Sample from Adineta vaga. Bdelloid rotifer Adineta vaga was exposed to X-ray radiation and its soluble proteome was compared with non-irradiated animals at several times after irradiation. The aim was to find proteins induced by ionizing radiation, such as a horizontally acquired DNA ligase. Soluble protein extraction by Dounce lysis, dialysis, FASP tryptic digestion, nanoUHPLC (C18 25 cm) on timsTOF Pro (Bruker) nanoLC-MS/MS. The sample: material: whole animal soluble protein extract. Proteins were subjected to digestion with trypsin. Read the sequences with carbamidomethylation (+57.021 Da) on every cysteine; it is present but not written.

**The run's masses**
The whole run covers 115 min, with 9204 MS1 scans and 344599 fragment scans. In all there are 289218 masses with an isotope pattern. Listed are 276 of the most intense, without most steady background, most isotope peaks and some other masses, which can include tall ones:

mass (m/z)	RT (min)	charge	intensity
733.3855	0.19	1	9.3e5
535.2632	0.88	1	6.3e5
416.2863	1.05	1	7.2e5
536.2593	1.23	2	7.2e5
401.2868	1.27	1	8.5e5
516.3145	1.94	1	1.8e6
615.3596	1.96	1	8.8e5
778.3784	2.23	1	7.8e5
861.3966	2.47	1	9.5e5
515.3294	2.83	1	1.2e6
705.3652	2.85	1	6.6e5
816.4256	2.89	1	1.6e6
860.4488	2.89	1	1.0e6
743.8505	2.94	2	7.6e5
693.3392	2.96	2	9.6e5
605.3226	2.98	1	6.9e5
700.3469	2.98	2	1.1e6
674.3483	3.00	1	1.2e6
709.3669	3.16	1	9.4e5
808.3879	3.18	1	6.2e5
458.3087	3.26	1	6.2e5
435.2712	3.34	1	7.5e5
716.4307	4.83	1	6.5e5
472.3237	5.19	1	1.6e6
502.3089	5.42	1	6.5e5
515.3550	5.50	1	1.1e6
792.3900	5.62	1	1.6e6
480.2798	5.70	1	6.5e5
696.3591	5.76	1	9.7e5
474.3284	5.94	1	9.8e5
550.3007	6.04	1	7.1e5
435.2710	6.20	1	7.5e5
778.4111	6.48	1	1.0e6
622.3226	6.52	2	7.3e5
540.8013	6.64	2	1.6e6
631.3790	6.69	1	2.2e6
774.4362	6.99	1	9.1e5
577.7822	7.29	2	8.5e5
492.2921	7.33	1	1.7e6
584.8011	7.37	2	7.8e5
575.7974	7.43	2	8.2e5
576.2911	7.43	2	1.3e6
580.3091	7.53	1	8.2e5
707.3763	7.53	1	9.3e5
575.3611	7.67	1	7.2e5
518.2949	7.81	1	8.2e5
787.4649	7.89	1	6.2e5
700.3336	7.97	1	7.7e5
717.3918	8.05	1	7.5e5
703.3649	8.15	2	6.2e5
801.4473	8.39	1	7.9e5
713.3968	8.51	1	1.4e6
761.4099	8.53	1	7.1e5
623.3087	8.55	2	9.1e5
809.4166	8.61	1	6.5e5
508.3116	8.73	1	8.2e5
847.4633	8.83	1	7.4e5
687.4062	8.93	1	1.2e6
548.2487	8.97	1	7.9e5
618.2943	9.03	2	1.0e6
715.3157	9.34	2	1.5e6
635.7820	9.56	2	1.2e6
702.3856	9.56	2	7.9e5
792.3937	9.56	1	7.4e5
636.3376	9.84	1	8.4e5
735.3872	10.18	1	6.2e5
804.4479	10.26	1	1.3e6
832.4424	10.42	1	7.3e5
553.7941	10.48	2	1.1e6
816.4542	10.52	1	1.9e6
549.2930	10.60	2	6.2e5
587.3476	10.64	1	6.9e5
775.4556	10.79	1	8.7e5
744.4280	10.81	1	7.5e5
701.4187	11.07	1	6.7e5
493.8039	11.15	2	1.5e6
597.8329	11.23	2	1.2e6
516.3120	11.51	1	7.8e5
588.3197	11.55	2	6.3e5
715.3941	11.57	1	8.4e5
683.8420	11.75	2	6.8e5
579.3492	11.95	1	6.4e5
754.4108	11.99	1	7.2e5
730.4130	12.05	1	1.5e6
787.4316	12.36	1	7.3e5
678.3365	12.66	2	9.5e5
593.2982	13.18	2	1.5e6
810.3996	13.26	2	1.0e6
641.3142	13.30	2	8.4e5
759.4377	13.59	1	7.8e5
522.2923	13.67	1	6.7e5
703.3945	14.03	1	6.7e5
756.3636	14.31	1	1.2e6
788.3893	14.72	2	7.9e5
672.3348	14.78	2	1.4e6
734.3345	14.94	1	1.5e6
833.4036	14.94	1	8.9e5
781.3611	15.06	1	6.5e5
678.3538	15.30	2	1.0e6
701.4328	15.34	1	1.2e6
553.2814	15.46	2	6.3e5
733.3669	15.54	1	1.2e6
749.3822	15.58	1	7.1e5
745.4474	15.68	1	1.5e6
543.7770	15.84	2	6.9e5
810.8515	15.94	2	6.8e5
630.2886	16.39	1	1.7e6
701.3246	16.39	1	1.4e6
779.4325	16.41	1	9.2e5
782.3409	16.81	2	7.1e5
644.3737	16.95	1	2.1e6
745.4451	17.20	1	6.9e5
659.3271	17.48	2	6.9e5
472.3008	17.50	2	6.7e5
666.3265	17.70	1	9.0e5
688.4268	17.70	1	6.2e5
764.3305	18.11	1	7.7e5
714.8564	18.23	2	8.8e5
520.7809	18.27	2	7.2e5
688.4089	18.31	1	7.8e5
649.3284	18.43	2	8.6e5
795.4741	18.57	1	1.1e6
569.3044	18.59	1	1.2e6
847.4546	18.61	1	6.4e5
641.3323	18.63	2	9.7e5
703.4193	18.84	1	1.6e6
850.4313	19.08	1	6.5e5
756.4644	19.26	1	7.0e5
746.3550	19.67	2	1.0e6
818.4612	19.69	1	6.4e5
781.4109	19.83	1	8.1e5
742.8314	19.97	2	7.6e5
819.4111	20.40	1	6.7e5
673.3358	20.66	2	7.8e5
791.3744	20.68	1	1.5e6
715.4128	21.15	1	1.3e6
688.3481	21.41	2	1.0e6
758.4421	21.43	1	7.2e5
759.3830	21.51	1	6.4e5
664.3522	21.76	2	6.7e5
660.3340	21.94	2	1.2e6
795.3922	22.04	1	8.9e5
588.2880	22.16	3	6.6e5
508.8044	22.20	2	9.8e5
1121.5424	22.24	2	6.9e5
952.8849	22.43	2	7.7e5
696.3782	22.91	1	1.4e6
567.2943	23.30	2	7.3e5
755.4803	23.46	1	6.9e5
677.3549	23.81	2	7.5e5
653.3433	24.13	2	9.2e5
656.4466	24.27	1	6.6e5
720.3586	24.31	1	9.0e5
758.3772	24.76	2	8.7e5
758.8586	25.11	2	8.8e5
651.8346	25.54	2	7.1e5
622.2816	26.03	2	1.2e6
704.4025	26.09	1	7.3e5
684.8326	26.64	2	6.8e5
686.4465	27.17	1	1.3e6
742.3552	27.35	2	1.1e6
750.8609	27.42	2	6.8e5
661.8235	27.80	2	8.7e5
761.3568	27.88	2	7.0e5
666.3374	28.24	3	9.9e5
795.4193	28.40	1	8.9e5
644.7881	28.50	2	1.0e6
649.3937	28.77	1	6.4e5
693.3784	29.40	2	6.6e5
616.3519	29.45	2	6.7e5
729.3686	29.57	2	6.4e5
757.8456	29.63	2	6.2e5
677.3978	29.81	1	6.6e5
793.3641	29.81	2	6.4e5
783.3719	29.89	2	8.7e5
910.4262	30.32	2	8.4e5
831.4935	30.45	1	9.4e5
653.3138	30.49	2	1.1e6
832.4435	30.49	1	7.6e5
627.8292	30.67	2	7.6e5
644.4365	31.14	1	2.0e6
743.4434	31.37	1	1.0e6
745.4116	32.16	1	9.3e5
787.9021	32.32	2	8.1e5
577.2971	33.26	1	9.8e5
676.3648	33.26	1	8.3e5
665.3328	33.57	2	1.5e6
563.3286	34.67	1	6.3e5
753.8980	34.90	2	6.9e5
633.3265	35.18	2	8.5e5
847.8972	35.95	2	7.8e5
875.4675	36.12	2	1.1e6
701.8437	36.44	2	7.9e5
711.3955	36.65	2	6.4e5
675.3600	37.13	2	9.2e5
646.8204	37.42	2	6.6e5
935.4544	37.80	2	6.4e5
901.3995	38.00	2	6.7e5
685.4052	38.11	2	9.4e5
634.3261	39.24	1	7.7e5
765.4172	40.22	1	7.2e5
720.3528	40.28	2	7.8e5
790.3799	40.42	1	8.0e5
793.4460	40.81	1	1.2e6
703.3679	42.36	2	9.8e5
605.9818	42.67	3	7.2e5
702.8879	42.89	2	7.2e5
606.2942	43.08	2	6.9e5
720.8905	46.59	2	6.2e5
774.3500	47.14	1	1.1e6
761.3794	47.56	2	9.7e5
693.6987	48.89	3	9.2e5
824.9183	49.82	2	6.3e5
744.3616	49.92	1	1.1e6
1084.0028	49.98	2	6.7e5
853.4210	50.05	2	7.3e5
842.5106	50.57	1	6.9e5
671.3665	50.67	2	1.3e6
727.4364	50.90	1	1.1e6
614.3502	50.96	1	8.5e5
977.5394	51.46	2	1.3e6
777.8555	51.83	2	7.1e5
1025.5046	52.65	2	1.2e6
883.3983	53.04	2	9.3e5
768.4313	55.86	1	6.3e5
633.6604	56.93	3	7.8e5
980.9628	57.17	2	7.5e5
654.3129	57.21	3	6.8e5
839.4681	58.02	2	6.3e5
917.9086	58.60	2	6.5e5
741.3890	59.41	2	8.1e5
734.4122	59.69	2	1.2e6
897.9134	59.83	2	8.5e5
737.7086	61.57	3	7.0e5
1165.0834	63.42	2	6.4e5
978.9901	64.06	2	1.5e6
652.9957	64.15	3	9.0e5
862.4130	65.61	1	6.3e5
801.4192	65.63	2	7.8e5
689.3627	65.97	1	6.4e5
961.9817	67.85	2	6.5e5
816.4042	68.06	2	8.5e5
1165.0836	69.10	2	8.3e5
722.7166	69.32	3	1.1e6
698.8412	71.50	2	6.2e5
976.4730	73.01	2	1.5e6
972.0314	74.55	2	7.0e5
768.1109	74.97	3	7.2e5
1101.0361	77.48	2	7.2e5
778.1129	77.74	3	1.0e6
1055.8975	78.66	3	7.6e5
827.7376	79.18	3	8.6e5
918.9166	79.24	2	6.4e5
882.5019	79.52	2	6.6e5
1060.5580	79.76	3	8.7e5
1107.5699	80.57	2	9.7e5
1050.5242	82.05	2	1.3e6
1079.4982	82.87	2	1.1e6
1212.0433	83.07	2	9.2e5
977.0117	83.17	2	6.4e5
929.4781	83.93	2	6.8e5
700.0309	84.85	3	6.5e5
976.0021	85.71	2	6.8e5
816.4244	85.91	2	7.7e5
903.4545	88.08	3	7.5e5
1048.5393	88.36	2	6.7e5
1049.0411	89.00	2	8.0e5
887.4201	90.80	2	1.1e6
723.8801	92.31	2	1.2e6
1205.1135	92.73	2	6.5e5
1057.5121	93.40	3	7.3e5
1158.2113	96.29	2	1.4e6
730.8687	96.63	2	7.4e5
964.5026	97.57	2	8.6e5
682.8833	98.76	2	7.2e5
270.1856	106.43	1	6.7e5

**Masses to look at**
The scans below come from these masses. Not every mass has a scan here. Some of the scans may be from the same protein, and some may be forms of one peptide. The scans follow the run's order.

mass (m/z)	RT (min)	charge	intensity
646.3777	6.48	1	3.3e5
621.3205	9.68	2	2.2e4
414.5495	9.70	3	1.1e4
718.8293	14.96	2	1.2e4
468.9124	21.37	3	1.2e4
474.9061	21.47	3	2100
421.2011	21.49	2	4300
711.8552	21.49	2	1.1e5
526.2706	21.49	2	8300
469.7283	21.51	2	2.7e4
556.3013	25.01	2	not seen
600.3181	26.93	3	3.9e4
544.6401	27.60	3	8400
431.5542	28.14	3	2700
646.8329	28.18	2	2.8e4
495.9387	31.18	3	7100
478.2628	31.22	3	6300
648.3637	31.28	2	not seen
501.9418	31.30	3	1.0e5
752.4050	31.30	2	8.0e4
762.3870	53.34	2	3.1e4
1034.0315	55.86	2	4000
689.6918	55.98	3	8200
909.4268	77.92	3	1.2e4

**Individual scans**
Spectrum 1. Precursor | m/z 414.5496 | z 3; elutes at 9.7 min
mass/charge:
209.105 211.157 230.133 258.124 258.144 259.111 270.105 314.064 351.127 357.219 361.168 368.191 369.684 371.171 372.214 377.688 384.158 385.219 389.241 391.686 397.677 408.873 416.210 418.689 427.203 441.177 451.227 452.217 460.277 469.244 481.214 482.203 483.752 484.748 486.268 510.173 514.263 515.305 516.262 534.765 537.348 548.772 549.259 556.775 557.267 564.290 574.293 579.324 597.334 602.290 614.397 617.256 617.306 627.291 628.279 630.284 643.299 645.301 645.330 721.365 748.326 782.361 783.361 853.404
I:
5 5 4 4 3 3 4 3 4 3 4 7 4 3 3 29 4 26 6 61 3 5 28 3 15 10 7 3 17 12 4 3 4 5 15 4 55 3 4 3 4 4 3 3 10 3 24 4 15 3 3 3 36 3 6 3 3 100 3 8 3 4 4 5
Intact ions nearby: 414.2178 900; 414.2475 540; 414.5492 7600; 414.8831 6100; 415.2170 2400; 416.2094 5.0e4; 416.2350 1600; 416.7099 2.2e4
Proposed peptide: RVEEMHALEK (0.99)
Fragment matches: 389.241 [y3], 460.277 [y4], 597.334 [y5], 385.219 [b3], 514.263 [b4], 645.301 [b5], 782.361 [b6], 391.686 [b6^2+], 853.404 [b7], 427.203 [b7^2+], 483.752 [b8^2+], 258.144 [y2-H2O], 372.214 [y3-NH3], 579.324 [y5-H2O], 368.191 [b3-NH3], 627.291 [b5-H2O], 628.279 [b5-NH3], 418.689 [b7-NH3^2+], 357.219 [a3], 486.268 [a4], 617.306 [a5], 408.873 [precursor-NH3^3+], 209.105 [HA internal], 451.227 [HALE internal]

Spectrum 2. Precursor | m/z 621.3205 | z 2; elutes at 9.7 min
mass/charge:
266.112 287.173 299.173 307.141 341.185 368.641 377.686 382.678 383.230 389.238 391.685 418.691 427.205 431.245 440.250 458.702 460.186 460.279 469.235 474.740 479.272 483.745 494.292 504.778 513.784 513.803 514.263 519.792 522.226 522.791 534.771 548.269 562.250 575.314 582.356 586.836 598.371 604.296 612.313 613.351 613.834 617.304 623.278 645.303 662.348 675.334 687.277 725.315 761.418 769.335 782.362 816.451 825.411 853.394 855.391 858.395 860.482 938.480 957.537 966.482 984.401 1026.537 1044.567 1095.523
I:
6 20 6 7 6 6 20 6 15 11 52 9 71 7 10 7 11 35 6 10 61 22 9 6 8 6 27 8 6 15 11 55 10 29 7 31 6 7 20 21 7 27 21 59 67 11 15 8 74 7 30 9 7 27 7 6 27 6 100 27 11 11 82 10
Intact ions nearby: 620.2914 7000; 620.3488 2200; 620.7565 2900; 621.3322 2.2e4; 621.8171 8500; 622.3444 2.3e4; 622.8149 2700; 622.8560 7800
The same neutral mass as scan 1, in a different charge state and at about the same time. Recurring here: that scan's b5, b6, b6^2+, b7, b7^2+, b8^2+, y3 and y4.
Proposed peptide: RVEEMHALEK (0.98)
Fragment matches: 389.238 [y3], 460.279 [y4], 299.173 [y5^2+], 514.263 [b4], 645.303 [b5], 782.362 [b6], 391.685 [b6^2+], 853.394 [b7], 427.205 [b7^2+], 966.482 [b8], 483.745 [b8^2+], 1095.523 [b9], 548.269 [b9^2+], 382.678 [b6-H2O^2+], 418.691 [b7-NH3^2+], 474.740 [b8-H2O^2+], 617.304 [a5], 612.313 [precursor-H2O^2+]

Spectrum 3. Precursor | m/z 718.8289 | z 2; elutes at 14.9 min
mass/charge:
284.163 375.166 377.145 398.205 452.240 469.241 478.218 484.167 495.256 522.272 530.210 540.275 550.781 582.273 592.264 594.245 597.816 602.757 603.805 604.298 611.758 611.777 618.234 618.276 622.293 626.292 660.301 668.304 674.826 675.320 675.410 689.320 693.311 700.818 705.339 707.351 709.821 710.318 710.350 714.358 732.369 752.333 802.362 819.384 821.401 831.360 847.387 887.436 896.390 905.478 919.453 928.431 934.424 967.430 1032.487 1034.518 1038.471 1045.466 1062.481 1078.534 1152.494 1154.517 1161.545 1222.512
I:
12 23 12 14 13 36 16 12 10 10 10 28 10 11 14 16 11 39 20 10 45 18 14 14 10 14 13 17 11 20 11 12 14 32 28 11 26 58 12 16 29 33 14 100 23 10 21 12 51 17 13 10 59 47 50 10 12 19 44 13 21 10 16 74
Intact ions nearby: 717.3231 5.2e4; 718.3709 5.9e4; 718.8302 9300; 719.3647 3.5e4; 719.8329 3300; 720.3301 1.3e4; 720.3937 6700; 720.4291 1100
Proposed peptide: unassigned

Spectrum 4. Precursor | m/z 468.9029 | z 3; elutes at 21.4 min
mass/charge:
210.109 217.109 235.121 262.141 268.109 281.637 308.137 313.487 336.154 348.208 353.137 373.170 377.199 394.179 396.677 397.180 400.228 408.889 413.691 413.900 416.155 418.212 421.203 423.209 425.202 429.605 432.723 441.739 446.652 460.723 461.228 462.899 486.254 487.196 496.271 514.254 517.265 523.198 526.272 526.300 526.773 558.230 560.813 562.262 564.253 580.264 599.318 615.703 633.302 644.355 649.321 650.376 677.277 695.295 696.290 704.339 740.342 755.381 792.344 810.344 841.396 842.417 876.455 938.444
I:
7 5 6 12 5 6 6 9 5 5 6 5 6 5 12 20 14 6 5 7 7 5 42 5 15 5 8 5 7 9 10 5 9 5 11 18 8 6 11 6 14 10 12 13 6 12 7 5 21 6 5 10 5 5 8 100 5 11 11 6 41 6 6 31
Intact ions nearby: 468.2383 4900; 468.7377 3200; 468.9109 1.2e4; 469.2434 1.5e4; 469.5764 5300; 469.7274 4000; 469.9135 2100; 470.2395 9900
Proposed peptide: EE[Dehydrated]IIPHAAHYDK (0.45); E[Dehydrated]EIIPHAAHYDK (0.45)
The fragments leave the site open.
Fragment matches under the best match: 262.141 [y2], 425.202 [y3], 562.262 [y4], 281.637 [y4^2+], 633.302 [y5], 704.339 [y6], 841.396 [y7], 421.203 [y7^2+], 938.444 [y8], 526.272 [y9^2+], 460.723 [y8-H2O^2+], 517.265 [y9-H2O^2+], 336.154 [b3-H2O], 462.899 [precursor-H2O^3+], 235.121 [PH internal], 416.155 [HYD internal], 487.196 [AHYD internal], 514.254 [PHAAH internal], 461.228 [y8-H2O^2+ M+1], 526.773 [y9^2+ M+1]

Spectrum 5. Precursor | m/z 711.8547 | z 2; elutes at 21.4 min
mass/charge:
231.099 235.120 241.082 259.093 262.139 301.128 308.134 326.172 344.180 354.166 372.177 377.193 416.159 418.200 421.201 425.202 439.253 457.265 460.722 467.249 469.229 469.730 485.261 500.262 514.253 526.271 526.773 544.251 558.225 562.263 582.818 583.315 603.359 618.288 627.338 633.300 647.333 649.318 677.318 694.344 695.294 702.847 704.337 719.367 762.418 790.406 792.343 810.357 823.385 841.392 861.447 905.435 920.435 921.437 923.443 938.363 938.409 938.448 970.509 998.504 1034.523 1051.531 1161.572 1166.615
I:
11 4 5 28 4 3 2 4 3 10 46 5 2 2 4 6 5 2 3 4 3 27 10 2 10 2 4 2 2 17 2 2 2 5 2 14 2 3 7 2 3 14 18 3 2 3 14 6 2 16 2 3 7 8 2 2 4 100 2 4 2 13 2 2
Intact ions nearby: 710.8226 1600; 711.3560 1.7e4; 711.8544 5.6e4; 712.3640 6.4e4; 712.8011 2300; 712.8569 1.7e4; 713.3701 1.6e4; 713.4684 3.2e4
Proposed peptide: EEIIPHAAHYDK (0.99)
Fragment matches: 262.139 [y2], 425.202 [y3], 562.263 [y4], 633.300 [y5], 704.337 [y6], 841.392 [y7], 421.201 [y7^2+], 938.448 [y8], 469.730 [y8^2+], 1051.531 [y9], 526.271 [y9^2+], 582.818 [y10^2+], 647.333 [y11^2+], 259.093 [b2], 372.177 [b3], 485.261 [b4], 719.367 [b6], 790.406 [b7], 861.447 [b8], 998.504 [b9], 1161.572 [b10], 544.251 [y4-H2O], 823.385 [y7-H2O], 920.435 [y8-H2O], 460.722 [y8-H2O^2+], 241.082 [b2-H2O], 354.166 [b3-H2O], 467.249 [b4-H2O], 231.099 [a2], 344.180 [a3], 457.265 [a4], 762.418 [a7], 970.509 [a9], 702.847 [precursor-H2O^2+], 235.120 [PH internal], 301.128 [HY internal], 377.193 [PHAA internal], 416.159 [HYD internal], 514.253 [PHAAH internal], 677.318 [PHAAHY internal], 583.315 [y10^2+ M+1], 921.437 [y8-H2O M+1]

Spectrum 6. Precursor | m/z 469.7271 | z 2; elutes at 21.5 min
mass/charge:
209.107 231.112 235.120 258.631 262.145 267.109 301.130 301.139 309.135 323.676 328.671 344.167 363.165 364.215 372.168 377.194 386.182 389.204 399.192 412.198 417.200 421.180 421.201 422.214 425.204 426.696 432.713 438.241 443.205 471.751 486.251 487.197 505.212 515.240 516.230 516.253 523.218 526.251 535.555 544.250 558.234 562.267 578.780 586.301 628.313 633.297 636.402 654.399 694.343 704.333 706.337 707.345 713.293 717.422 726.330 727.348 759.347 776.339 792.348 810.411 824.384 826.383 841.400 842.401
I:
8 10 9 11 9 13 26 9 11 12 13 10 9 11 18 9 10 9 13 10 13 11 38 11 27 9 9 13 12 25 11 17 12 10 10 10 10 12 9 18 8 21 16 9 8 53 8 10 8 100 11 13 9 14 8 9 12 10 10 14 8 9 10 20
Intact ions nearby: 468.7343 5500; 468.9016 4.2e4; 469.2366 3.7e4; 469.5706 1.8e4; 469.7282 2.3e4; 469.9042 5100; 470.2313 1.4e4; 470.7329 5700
Relative to scan 5, this peptide measures about 484.26 Da lighter. The two peak together, so the shorter may have broken off the longer in the ion source. The peaks in common include that scan's y2, y3, y4, y5, y6, y7 and y7^2+. Moved by the same mass: that scan's b6 to 235.120 (b2 here), b8 to 377.194 (b4 here).
Proposed peptide: PHAAHYDK (0.99)
Fragment matches: 262.145 [y2], 425.204 [y3], 562.267 [y4], 633.297 [y5], 704.333 [y6], 841.400 [y7], 421.201 [y7^2+], 235.120 [b2], 377.194 [b4], 792.348 [b7], 544.250 [y4-H2O], 824.384 [y7-NH3], 412.198 [y7-H2O^2+], 372.168 [AHY internal], 417.200 [HAAH internal], 443.205 [AAHY internal], 487.197 [AHYD internal]

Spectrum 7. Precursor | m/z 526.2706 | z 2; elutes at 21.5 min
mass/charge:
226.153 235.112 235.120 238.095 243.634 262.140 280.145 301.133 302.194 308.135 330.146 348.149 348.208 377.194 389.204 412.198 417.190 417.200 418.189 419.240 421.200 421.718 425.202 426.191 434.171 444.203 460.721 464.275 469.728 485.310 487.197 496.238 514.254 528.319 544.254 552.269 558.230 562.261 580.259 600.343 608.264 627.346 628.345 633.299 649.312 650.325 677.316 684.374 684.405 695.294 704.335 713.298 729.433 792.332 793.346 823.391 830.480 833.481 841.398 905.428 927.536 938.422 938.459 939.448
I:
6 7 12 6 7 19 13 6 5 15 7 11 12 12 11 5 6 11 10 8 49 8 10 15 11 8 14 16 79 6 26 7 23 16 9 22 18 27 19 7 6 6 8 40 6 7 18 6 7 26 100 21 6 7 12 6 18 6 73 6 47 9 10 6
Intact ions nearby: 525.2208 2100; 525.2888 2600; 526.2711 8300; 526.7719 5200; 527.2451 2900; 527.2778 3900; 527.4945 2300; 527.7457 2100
Relative to scan 6, the neutral mass is about 113.09 Da heavier. The peaks in common include that scan's y2, y3, y4, y5, y6, y7 and y7^2+. Moved by the same mass: scan 6's b2 to 348.208 (b3 here), b7 to 905.428 (b8 here).
Proposed peptide: IPHAAHYDK (0.99)
Fragment matches: 262.140 [y2], 425.202 [y3], 562.261 [y4], 633.299 [y5], 704.335 [y6], 841.398 [y7], 421.200 [y7^2+], 938.459 [y8], 469.728 [y8^2+], 348.208 [b3], 419.240 [b4], 905.428 [b8], 544.254 [y4-H2O], 823.391 [y7-H2O], 412.198 [y7-H2O^2+], 460.721 [y8-H2O^2+], 235.120 [PH internal], 377.194 [PHAA internal], 417.200 [HAAH internal], 487.197 [AHYD internal], 514.254 [PHAAH internal], 677.316 [PHAAHY internal]

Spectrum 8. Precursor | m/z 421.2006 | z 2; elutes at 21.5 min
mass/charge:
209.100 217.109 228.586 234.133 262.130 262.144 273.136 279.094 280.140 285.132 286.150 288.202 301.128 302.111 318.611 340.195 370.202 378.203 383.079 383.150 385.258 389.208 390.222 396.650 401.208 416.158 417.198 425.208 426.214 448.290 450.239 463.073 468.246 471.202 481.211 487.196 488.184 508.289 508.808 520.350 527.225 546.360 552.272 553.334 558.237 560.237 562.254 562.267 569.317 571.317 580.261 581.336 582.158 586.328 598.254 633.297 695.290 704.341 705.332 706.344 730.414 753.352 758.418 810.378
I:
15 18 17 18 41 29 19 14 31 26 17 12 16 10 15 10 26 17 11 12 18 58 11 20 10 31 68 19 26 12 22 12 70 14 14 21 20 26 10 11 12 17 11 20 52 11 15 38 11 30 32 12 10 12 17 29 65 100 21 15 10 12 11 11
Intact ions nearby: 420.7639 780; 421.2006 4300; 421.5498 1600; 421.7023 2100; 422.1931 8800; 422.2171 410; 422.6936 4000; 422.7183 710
Relative to scan 6, this peptide measures about 97.05 Da lighter. The two peak together, so the shorter may have broken off the longer in the ion source. The peaks in common include that scan's y2, y3, y4, y5 and y6. Shifted by that mass: that scan's b4 to 280.140 (b3 here), b7 to 695.290 (b6 here).
Proposed peptide: HAAHYDK (0.99)
Fragment matches: 262.144 [y2], 425.208 [y3], 562.267 [y4], 633.297 [y5], 704.341 [y6], 209.100 [b2], 280.140 [b3], 417.198 [b4], 580.261 [b5], 695.290 [b6], 262.130 [b3-H2O], 562.254 [b5-H2O], 416.158 [HYD internal], 487.196 [AHYD internal]

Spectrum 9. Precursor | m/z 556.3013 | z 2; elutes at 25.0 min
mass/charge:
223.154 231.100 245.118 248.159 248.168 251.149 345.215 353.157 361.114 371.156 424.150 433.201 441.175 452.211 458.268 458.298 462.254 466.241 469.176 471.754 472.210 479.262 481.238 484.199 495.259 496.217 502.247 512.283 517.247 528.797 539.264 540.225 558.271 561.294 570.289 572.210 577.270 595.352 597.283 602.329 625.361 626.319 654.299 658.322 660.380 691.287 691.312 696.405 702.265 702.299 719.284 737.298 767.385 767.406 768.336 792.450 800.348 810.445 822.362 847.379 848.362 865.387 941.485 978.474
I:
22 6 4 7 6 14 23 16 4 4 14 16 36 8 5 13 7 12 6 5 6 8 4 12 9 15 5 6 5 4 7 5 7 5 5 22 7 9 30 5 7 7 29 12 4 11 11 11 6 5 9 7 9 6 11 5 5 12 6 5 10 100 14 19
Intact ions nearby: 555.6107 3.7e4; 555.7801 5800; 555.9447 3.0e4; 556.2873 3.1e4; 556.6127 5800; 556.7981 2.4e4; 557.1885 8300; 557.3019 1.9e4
Proposed peptide: GLMNTHIPTK (0.99)
Fragment matches: 248.159 [y2], 345.215 [y3], 458.298 [y4], 595.352 [y5], 696.405 [y6], 810.445 [y7], 941.485 [y8], 517.247 [b5], 654.299 [b6], 767.385 [b7], 792.450 [y7-H2O]

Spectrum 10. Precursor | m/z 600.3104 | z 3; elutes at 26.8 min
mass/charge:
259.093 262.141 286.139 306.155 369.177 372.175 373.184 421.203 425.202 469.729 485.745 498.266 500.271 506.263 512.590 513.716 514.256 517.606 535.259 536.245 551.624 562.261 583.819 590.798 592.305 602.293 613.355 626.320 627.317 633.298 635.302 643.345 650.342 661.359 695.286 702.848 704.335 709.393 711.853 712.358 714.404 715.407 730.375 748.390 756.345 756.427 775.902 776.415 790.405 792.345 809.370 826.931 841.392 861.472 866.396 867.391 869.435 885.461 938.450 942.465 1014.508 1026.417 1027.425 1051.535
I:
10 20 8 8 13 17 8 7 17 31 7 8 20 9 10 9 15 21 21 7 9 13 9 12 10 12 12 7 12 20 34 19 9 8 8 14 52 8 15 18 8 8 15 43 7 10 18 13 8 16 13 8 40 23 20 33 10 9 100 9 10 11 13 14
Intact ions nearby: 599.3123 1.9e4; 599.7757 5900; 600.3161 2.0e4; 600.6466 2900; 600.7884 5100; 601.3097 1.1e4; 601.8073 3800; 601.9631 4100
Proposed peptide: FAREEIIPHAAHYDK isolated at M+2 (0.99)
Fragment matches: 262.141 [y2], 425.202 [y3], 562.261 [y4], 704.335 [y6], 841.392 [y7], 421.203 [y7^2+], 938.450 [y8], 469.729 [y8^2+], 1051.535 [y9], 711.853 [y12^2+], 633.298 [b5], 702.848 [y12-H2O^2+], 306.155 [PHA internal], 372.175 [EEI internal], 712.358 [y12^2+ M+1]

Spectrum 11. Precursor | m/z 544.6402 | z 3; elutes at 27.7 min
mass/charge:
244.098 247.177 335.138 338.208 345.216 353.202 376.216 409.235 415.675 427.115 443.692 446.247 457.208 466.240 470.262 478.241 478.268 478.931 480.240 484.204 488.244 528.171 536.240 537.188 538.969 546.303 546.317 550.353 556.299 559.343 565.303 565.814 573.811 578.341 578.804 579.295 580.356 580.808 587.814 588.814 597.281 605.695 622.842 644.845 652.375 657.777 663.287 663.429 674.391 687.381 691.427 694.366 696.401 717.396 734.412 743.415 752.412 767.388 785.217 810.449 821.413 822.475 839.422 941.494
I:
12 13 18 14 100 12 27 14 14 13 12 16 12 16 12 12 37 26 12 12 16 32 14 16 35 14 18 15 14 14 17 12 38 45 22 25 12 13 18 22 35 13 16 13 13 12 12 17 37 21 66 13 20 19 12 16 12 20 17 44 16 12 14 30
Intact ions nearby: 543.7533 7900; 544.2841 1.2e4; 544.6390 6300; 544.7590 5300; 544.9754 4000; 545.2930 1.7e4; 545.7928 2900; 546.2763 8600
Compared with scan 9, the neutral mass is about 520.31 Da heavier. The peaks in common include that scan's y3, y6, y7 and y8.
Proposed peptide: KAHALGLMNTHIPTK (0.99)
Fragment matches: 345.216 [y3], 696.401 [y6], 810.449 [y7], 941.494 [y8], 556.299 [y10^2+], 478.268 [y13^3+], 752.412 [y14^2+], 578.341 [b6], 691.427 [b7], 822.475 [b8], 587.814 [b11^2+], 743.415 [b14^2+], 674.391 [b7-NH3], 578.804 [b11-H2O^2+], 579.295 [b11-NH3^2+], 734.412 [b14-H2O^2+], 663.429 [a7], 538.969 [precursor-NH3^3+], 466.240 [NTHI internal]

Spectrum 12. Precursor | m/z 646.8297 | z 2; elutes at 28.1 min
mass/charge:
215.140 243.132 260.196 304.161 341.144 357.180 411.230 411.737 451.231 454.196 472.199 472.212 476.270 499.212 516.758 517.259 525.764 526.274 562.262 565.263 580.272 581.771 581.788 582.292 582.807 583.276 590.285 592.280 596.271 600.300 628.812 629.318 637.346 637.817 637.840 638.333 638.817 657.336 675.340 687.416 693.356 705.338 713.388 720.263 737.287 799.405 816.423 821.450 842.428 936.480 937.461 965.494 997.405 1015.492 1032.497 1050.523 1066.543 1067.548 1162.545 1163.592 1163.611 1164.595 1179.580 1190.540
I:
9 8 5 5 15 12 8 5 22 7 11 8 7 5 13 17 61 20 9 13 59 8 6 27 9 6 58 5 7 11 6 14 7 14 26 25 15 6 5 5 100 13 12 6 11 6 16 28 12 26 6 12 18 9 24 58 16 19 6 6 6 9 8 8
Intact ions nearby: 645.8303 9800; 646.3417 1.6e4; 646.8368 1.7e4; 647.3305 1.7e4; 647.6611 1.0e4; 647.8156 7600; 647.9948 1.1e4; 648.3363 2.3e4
Proposed peptide: LENDKLEFER (0.99)
Fragment matches: 304.161 [y2], 451.231 [y3], 580.272 [y4], 693.356 [y5], 821.450 [y6], 411.230 [y6^2+], 936.480 [y7], 1050.523 [y8], 525.764 [y8^2+], 1179.580 [y9], 590.285 [y9^2+], 243.132 [b2], 357.180 [b3], 472.199 [b4], 600.300 [b5], 713.388 [b6], 842.428 [b7], 562.262 [y4-H2O], 675.340 [y5-H2O], 516.758 [y8-H2O^2+], 517.259 [y8-NH3^2+], 1162.545 [y9-NH3], 581.771 [y9-NH3^2+], 454.196 [b4-H2O], 582.292 [b5-H2O], 583.276 [b5-NH3], 215.140 [a2], 637.817 [precursor-H2O^2+]

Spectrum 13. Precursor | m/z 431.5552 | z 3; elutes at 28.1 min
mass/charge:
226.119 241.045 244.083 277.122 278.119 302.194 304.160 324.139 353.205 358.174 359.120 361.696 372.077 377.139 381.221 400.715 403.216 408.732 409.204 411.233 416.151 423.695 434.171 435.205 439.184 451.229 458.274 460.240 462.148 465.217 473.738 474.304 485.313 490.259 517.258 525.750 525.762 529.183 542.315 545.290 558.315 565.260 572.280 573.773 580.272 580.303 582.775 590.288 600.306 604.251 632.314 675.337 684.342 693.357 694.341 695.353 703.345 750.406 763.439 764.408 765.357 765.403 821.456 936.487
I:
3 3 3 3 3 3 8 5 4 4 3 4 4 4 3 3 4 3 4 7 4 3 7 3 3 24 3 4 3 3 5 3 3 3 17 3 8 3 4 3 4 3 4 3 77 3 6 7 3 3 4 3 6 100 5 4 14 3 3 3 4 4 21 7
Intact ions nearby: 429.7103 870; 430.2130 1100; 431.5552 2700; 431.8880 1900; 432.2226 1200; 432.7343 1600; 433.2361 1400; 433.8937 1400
Same neutral mass as scan 12, in a different charge state and at about the same time. Recurring here: scan 12's y3, y4, y5, y6, y6^2+, y7, y8^2+ and y9^2+.
Proposed peptide: LENDKLEFER (0.99)
Fragment matches: 304.160 [y2], 451.229 [y3], 226.119 [y3^2+], 580.272 [y4], 693.357 [y5], 821.456 [y6], 411.233 [y6^2+], 936.487 [y7], 525.762 [y8^2+], 590.288 [y9^2+], 600.306 [b5], 675.337 [y5-H2O], 517.258 [y8-NH3^2+], 358.174 [NDK internal], 359.120 [END internal]

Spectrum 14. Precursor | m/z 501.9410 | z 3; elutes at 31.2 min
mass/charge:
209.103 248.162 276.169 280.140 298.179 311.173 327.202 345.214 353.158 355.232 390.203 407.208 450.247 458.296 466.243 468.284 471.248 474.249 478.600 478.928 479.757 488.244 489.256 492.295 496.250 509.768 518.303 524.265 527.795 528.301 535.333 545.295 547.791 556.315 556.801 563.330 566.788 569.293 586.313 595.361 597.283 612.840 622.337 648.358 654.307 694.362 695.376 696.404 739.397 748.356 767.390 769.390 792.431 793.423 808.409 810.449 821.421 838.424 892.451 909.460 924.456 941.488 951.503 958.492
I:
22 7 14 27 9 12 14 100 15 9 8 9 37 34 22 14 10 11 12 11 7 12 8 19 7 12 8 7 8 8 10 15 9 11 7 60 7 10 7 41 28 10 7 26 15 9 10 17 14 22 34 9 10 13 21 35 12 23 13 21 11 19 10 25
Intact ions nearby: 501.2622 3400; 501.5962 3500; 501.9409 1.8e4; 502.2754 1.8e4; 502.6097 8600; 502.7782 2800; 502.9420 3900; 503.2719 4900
Relative to scan 11, the neutral mass is about 128.10 Da lighter. The peaks in common include that scan's y3, y6, y7 and y8. Shifted by that mass: that scan's b6 to 450.247 (b5 here), b7 to 563.330 (b6 here), b8 to 694.362 (b7 here).
Proposed peptide: AHALGLMNTHIPTK (0.99)
Fragment matches: 248.162 [y2], 345.214 [y3], 458.296 [y4], 595.361 [y5], 298.179 [y5^2+], 696.404 [y6], 810.449 [y7], 941.488 [y8], 471.248 [y8^2+], 527.795 [y9^2+], 612.840 [y11^2+], 648.358 [y12^2+], 209.103 [b2], 280.140 [b3], 450.247 [b5], 563.330 [b6], 694.362 [b7], 808.409 [b8], 909.460 [b9], 327.202 [y3-H2O], 792.431 [y7-H2O], 793.423 [y7-NH3], 924.456 [y8-NH3], 547.791 [y10-NH3^2+], 535.333 [a6], 353.158 [NTH internal], 355.232 [ALGL internal], 466.243 [NTHI internal], 528.301 [y9^2+ M+1]

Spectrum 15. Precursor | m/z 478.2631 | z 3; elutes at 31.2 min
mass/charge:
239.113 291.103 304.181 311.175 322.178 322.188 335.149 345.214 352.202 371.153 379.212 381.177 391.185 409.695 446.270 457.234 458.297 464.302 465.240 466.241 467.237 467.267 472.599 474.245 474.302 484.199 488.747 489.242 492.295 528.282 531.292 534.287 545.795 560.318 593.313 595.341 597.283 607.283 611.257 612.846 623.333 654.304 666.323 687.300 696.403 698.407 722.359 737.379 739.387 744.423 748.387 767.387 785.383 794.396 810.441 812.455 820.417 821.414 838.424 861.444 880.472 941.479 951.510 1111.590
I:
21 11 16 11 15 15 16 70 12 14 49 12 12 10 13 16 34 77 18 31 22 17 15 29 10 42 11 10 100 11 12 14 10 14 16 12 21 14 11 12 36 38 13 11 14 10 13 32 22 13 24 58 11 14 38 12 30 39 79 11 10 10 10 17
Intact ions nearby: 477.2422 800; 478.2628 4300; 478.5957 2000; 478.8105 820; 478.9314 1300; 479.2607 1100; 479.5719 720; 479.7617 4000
Relative to scan 14, the neutral mass is about 71.03 Da lighter. The peaks in common include that scan's y3, y4, y6, y7, y8 and y11^2+. Shifted by that mass: that scan's b5 to 379.212 (b4 here), b6 to 492.295 (b5 here), b7 to 623.333 (b6 here), b8 to 737.379 (b7 here), b9 to 838.424 (b8 here).
Proposed peptide: HALGLMNTHIPTK (0.99)
Fragment matches: 345.214 [y3], 458.297 [y4], 696.403 [y6], 810.441 [y7], 941.479 [y8], 1111.590 [y10], 612.846 [y11^2+], 322.188 [b3], 379.212 [b4], 492.295 [b5], 623.333 [b6], 737.379 [b7], 838.424 [b8], 593.313 [b11^2+], 304.181 [b3-H2O], 820.417 [b8-H2O], 595.341 [a6], 466.241 [NTHI internal], 484.199 [MNTH internal]

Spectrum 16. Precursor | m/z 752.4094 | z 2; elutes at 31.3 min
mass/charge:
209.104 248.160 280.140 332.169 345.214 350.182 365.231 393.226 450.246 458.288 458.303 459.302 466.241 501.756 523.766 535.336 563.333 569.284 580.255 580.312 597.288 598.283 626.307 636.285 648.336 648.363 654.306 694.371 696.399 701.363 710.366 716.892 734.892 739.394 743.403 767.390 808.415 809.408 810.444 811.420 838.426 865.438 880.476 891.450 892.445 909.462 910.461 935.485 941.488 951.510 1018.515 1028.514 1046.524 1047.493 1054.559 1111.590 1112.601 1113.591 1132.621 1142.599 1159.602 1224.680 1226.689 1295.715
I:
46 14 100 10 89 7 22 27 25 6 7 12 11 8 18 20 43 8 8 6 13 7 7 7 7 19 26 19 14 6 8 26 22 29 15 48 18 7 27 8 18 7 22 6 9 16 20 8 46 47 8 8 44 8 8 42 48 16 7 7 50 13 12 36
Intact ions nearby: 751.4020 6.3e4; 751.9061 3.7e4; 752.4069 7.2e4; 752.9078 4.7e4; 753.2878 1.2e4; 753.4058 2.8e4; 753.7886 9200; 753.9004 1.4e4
The same neutral mass as scan 14, at another charge and at about the same time. Recurring here: that scan's b9, y2, y3, y4, y6, y7, y8 and y12^2+.
Proposed peptide: AHALGLMNTHIPTK (0.99)
Fragment matches: 248.160 [y2], 345.214 [y3], 458.303 [y4], 696.399 [y6], 810.444 [y7], 941.488 [y8], 1054.559 [y9], 1111.590 [y10], 1224.680 [y11], 1295.715 [y12], 648.363 [y12^2+], 716.892 [y13^2+], 209.104 [b2], 280.140 [b3], 393.226 [b4], 450.246 [b5], 563.333 [b6], 694.371 [b7], 808.415 [b8], 909.462 [b9], 1046.524 [b10], 523.766 [b10^2+], 1159.602 [b11], 580.312 [b11^2+], 891.450 [b9-H2O], 892.445 [b9-NH3], 1028.514 [b10-H2O], 1142.599 [b11-NH3], 365.231 [a4], 535.336 [a6], 743.403 [precursor-H2O^2+], 466.241 [NTHI internal], 1112.601 [y10 M+1]

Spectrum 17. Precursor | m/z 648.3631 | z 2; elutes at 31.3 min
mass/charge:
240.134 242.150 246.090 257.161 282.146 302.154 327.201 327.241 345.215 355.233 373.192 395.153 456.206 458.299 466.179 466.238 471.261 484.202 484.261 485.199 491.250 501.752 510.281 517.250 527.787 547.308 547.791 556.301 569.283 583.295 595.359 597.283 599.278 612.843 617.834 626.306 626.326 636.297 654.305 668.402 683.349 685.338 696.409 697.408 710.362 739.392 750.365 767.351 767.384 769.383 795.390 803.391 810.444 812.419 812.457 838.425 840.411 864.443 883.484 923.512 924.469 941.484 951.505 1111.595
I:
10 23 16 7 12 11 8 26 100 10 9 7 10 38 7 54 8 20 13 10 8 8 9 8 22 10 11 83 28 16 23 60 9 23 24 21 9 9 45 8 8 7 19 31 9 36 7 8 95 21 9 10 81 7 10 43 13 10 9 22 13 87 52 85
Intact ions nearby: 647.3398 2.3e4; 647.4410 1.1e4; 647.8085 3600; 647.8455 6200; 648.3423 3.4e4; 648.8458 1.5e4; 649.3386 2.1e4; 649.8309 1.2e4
Against scan 15, this peptide measures about 137.06 Da lighter. Shared peaks include scan 15's y3, y4, y6, y7, y8, y10 and y11^2+. Moved by the same mass: that scan's b4 to 242.150 (b3 here), b5 to 355.233 (b4 here).
Proposed peptide: ALGLMNTHIPTK (0.99)
Fragment matches: 345.215 [y3], 458.299 [y4], 595.359 [y5], 696.409 [y6], 810.444 [y7], 941.484 [y8], 527.787 [y9^2+], 1111.595 [y10], 556.301 [y10^2+], 612.843 [y11^2+], 242.150 [b3], 355.233 [b4], 838.425 [b8], 951.505 [b9], 327.201 [y3-H2O], 924.469 [y8-NH3], 547.791 [y10-NH3^2+], 583.295 [b6-NH3], 683.349 [b7-H2O], 327.241 [a4], 923.512 [a9], 246.090 [MN internal], 302.154 [GLM internal]

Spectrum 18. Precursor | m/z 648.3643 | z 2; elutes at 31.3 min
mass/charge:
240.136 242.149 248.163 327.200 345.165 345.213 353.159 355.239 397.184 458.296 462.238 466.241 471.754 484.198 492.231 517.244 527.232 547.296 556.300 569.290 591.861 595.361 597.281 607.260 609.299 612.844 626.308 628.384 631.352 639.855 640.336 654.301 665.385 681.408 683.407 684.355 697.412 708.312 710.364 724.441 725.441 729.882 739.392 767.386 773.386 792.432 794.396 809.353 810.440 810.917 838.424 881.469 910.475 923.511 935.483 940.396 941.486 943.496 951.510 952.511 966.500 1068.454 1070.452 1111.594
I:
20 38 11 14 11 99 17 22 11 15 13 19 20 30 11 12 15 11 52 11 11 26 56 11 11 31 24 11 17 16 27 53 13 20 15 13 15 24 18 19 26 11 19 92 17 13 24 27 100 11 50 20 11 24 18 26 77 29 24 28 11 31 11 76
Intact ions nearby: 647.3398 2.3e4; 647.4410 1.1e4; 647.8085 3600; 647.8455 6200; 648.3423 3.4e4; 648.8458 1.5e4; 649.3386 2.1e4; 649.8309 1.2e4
Same precursor as scan 17 and at about the same time. Shared peaks include that scan's y3, y4, y5, y7, y8, y10, y10^2+ and y11^2+.
Proposed peptide: ALGLMNTHIPTK (0.99)
Fragment matches: 248.163 [y2], 345.213 [y3], 458.296 [y4], 595.361 [y5], 810.440 [y7], 941.486 [y8], 1111.594 [y10], 556.300 [y10^2+], 612.844 [y11^2+], 242.149 [b3], 355.239 [b4], 838.424 [b8], 951.510 [b9], 327.200 [y3-H2O], 792.432 [y7-H2O], 462.238 [y8-H2O^2+], 547.296 [y10-H2O^2+], 923.511 [a9], 639.855 [precursor-NH3^2+], 353.159 [NTH internal], 466.241 [NTHI internal], 484.198 [MNTH internal], 952.511 [b9 M+1]

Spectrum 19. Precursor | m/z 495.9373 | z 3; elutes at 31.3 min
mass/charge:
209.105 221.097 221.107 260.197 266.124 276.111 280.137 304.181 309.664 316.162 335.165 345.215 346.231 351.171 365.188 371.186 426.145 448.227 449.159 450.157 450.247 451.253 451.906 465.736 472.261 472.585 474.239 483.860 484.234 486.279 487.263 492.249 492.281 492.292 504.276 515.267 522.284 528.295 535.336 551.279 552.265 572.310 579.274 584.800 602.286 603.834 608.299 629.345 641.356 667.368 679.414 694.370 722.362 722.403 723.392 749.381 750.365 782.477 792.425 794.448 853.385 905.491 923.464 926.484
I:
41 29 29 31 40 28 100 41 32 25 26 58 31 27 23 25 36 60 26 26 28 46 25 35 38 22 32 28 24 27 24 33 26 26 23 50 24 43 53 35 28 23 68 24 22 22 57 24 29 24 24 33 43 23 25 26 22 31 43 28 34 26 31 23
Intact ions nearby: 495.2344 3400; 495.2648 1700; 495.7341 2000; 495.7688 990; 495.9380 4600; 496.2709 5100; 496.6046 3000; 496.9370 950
Proposed peptide: AHALGLMNT[Dehydrated]HIPTK (0.30)
Fragment matches: 345.215 [y3], 792.425 [y7], 923.464 [y8], 603.834 [y11^2+], 472.261 [y13^3+], 209.105 [b2], 280.137 [b3], 450.247 [b5], 694.370 [b7]

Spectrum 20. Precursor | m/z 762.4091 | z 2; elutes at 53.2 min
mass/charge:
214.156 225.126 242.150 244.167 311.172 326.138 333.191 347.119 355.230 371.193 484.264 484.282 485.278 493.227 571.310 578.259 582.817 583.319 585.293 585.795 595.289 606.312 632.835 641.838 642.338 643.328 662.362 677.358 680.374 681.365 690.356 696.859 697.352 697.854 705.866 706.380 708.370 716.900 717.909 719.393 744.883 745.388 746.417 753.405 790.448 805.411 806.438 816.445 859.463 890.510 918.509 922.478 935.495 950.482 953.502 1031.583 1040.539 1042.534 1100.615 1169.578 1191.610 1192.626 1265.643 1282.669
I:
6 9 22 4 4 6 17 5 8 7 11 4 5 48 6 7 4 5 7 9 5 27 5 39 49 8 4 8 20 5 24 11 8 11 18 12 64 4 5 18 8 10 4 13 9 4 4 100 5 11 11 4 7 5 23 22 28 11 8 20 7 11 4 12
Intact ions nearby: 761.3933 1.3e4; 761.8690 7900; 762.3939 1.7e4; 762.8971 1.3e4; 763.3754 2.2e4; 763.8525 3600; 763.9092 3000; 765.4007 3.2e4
Proposed peptide: LQLESHPIICWK (0.99)
Fragment matches: 333.191 [y2], 493.227 [y3], 606.312 [y4], 719.393 [y5], 816.445 [y6], 953.502 [y7], 1040.539 [y8], 1169.578 [y9], 585.293 [y9^2+], 1282.669 [y10], 641.838 [y10^2+], 705.866 [y11^2+], 242.150 [b2], 355.230 [b3], 484.282 [b4], 571.310 [b5], 708.370 [b6], 805.411 [b7], 918.509 [b8], 1031.583 [b9], 1191.610 [b10], 1265.643 [y10-NH3], 632.835 [y10-H2O^2+], 696.859 [y11-H2O^2+], 697.352 [y11-NH3^2+], 225.126 [b2-NH3], 690.356 [b6-H2O], 214.156 [a2], 680.374 [a6], 890.510 [a8], 753.405 [precursor-H2O^2+], 347.119 [CW internal], 371.193 [QLE internal], 484.264 [PIIC internal], 585.795 [y9^2+ M+1], 642.338 [y10^2+ M+1], 697.854 [y11-NH3^2+ M+1]

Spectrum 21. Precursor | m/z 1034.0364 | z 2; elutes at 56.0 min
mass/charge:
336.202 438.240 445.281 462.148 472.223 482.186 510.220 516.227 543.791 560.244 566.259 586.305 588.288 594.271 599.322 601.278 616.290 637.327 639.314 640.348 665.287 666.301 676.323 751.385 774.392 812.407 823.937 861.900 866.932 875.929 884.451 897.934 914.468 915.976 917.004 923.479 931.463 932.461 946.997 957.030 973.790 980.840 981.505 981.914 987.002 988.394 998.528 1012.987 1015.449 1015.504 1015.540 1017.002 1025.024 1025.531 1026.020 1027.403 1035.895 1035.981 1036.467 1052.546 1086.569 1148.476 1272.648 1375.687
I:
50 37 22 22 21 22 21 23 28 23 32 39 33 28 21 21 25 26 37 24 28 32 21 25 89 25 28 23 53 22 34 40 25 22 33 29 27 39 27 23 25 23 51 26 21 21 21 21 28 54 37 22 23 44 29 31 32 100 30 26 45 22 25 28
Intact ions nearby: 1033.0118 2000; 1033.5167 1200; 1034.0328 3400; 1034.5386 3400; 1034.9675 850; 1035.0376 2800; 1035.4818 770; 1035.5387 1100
Proposed peptide: HVVHDSVQLAPYFEQLGK (0.99)
Fragment matches: 445.281 [y4], 884.451 [y7], 981.505 [y8], 1052.546 [y9], 915.976 [y16^2+], 336.202 [b3], 588.288 [b5], 774.392 [b7], 1015.540 [b9], 1086.569 [b10], 543.791 [b10^2+], 875.929 [b15^2+], 932.461 [b16^2+], 866.932 [b15-H2O^2+], 923.479 [b16-H2O^2+], 1025.024 [precursor-H2O^2+], 1025.531 [precursor-NH3^2+]

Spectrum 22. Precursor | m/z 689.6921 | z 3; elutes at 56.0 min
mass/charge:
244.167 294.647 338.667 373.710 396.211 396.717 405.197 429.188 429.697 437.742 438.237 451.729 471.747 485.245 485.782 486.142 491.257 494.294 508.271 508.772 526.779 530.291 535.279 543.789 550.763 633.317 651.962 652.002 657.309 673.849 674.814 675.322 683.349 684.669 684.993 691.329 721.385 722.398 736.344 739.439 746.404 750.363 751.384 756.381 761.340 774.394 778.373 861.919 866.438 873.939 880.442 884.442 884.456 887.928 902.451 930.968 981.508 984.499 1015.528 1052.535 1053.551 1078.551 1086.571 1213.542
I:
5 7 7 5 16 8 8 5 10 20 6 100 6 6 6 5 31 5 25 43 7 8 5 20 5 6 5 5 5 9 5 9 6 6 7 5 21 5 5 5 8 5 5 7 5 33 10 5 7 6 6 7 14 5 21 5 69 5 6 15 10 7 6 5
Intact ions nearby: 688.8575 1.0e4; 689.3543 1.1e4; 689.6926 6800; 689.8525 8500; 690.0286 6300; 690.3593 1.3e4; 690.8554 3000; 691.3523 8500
The same neutral mass as scan 21, in a different charge state and at about the same time. Recurring here: that scan's b7, b9, b10, b10^2+, y7, y8 and y9.
Proposed peptide: HVVHDSVQLAPYFEQLGK (0.99)
Fragment matches: 721.385 [y6], 884.456 [y7], 981.508 [y8], 491.257 [y8^2+], 1052.535 [y9], 526.779 [y9^2+], 866.438 [y15^2+], 294.647 [b5^2+], 675.322 [b6], 774.394 [b7], 902.451 [b8], 451.729 [b8^2+], 1015.528 [b9], 508.271 [b9^2+], 1086.571 [b10], 543.789 [b10^2+], 673.849 [b12^2+], 657.309 [b6-H2O], 756.381 [b7-H2O], 884.442 [b8-H2O], 535.279 [b10-NH3^2+]

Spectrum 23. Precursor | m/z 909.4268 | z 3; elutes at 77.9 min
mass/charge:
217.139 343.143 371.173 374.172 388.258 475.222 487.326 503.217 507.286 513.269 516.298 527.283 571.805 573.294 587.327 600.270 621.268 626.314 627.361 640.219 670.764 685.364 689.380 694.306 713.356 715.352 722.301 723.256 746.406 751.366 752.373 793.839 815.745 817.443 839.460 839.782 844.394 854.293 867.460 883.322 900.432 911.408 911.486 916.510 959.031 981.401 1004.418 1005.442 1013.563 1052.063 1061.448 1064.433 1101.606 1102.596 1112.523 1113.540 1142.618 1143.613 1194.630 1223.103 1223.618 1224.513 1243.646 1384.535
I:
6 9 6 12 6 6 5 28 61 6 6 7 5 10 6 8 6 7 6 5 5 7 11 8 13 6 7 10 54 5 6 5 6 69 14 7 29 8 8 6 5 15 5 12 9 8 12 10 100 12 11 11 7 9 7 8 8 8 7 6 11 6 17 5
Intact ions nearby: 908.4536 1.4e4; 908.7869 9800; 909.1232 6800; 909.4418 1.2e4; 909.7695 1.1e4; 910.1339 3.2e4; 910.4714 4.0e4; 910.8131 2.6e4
Proposed peptide: MIEEPLMCGYCVTEPVAGSDVAGIK (0.99)
Fragment matches: 388.258 [y4], 487.326 [y5], 689.380 [y7], 746.406 [y8], 817.443 [y9], 916.510 [y10], 1013.563 [y11], 507.286 [y11^2+], 1142.618 [y12], 571.805 [y12^2+], 1243.646 [y13], 1112.523 [y21^2+], 374.172 [b3], 503.217 [b4], 600.270 [b5], 713.356 [b6], 844.394 [b7], 1004.418 [b8], 1061.448 [b9], 1224.513 [b10], 1384.535 [b11], 217.139 [a2], 475.222 [a4], 685.364 [a6], 722.301 [PLMCGY internal], 1143.613 [y12 M+1]

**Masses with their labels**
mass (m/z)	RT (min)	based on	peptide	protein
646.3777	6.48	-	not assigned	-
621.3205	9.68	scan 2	RVEEMHALEK	Huntingtin-interacting protein 1 (A0A813R599)
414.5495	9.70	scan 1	RVEEMHALEK	Huntingtin-interacting protein 1 (A0A813R599)
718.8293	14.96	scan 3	not assigned	-
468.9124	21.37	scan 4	EE[Dehydrated]IIPHAAHYDK (site uncertain)	Medium-chain specific acyl-CoA dehydrogenase, mitochondrial (A0A813XX18)
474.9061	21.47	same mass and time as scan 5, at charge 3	EEIIPHAAHYDK	Medium-chain specific acyl-CoA dehydrogenase, mitochondrial (A0A813XX18)
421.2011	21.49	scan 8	HAAHYDK	Medium-chain specific acyl-CoA dehydrogenase, mitochondrial (A0A813XX18)
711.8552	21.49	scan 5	EEIIPHAAHYDK	Medium-chain specific acyl-CoA dehydrogenase, mitochondrial (A0A813XX18)
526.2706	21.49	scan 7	IPHAAHYDK	Medium-chain specific acyl-CoA dehydrogenase, mitochondrial (A0A813XX18)
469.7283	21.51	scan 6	PHAAHYDK	Medium-chain specific acyl-CoA dehydrogenase, mitochondrial (A0A813XX18)
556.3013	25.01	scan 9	GLMNTHIPTK	Medium-chain specific acyl-CoA dehydrogenase, mitochondrial (A0A813XX18)
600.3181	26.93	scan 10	FAREEIIPHAAHYDK isolated at M+2	Medium-chain specific acyl-CoA dehydrogenase, mitochondrial (A0A813XX18)
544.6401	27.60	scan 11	KAHALGLMNTHIPTK	Medium-chain specific acyl-CoA dehydrogenase, mitochondrial (A0A813XX18)
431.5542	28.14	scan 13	LENDKLEFER	Huntingtin-interacting protein 1 (A0A813R599)
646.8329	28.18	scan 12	LENDKLEFER	Huntingtin-interacting protein 1 (A0A813R599)
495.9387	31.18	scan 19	AHALGLMNT[Dehydrated]HIPTK (only a guess)	Medium-chain specific acyl-CoA dehydrogenase, mitochondrial (A0A813XX18), if the peptide is right
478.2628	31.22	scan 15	HALGLMNTHIPTK	Medium-chain specific acyl-CoA dehydrogenase, mitochondrial (A0A813XX18)
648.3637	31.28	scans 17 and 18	ALGLMNTHIPTK	Medium-chain specific acyl-CoA dehydrogenase, mitochondrial (A0A813XX18)
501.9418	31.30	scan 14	AHALGLMNTHIPTK	Medium-chain specific acyl-CoA dehydrogenase, mitochondrial (A0A813XX18)
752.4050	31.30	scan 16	AHALGLMNTHIPTK	Medium-chain specific acyl-CoA dehydrogenase, mitochondrial (A0A813XX18)
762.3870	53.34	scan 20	LQLESHPIICWK	Huntingtin-interacting protein 1 (A0A813R599)
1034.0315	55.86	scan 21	HVVHDSVQLAPYFEQLGK	Huntingtin-interacting protein 1 (A0A813R599)
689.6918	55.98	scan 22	HVVHDSVQLAPYFEQLGK	Huntingtin-interacting protein 1 (A0A813R599)
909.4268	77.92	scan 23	MIEEPLMCGYCVTEPVAGSDVAGIK	Medium-chain specific acyl-CoA dehydrogenase, mitochondrial (A0A813XX18)

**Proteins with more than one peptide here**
- Scans 1, 2, 12, 13, 20, 21 and 22: 4 peptides of Huntingtin-interacting protein 1 (EDS130_LOCUS3723, A0A813R599, Adineta ricciae). These scans cover residues 82-93, 108-125, 433-442 and 792-801 of its 1321 residues.
- Scans 4, 5, 6, 7, 8, 9, 10, 11, 14, 15, 16, 17, 18 and 23: 11 peptides of Medium-chain specific acyl-CoA dehydrogenase, mitochondrial (EDS130_LOCUS8398, A0A813XX18, Adineta ricciae). These scans cover residues 58-72, 83-97 and 152-176 of its 443 residues. Scan 19 may belong here too.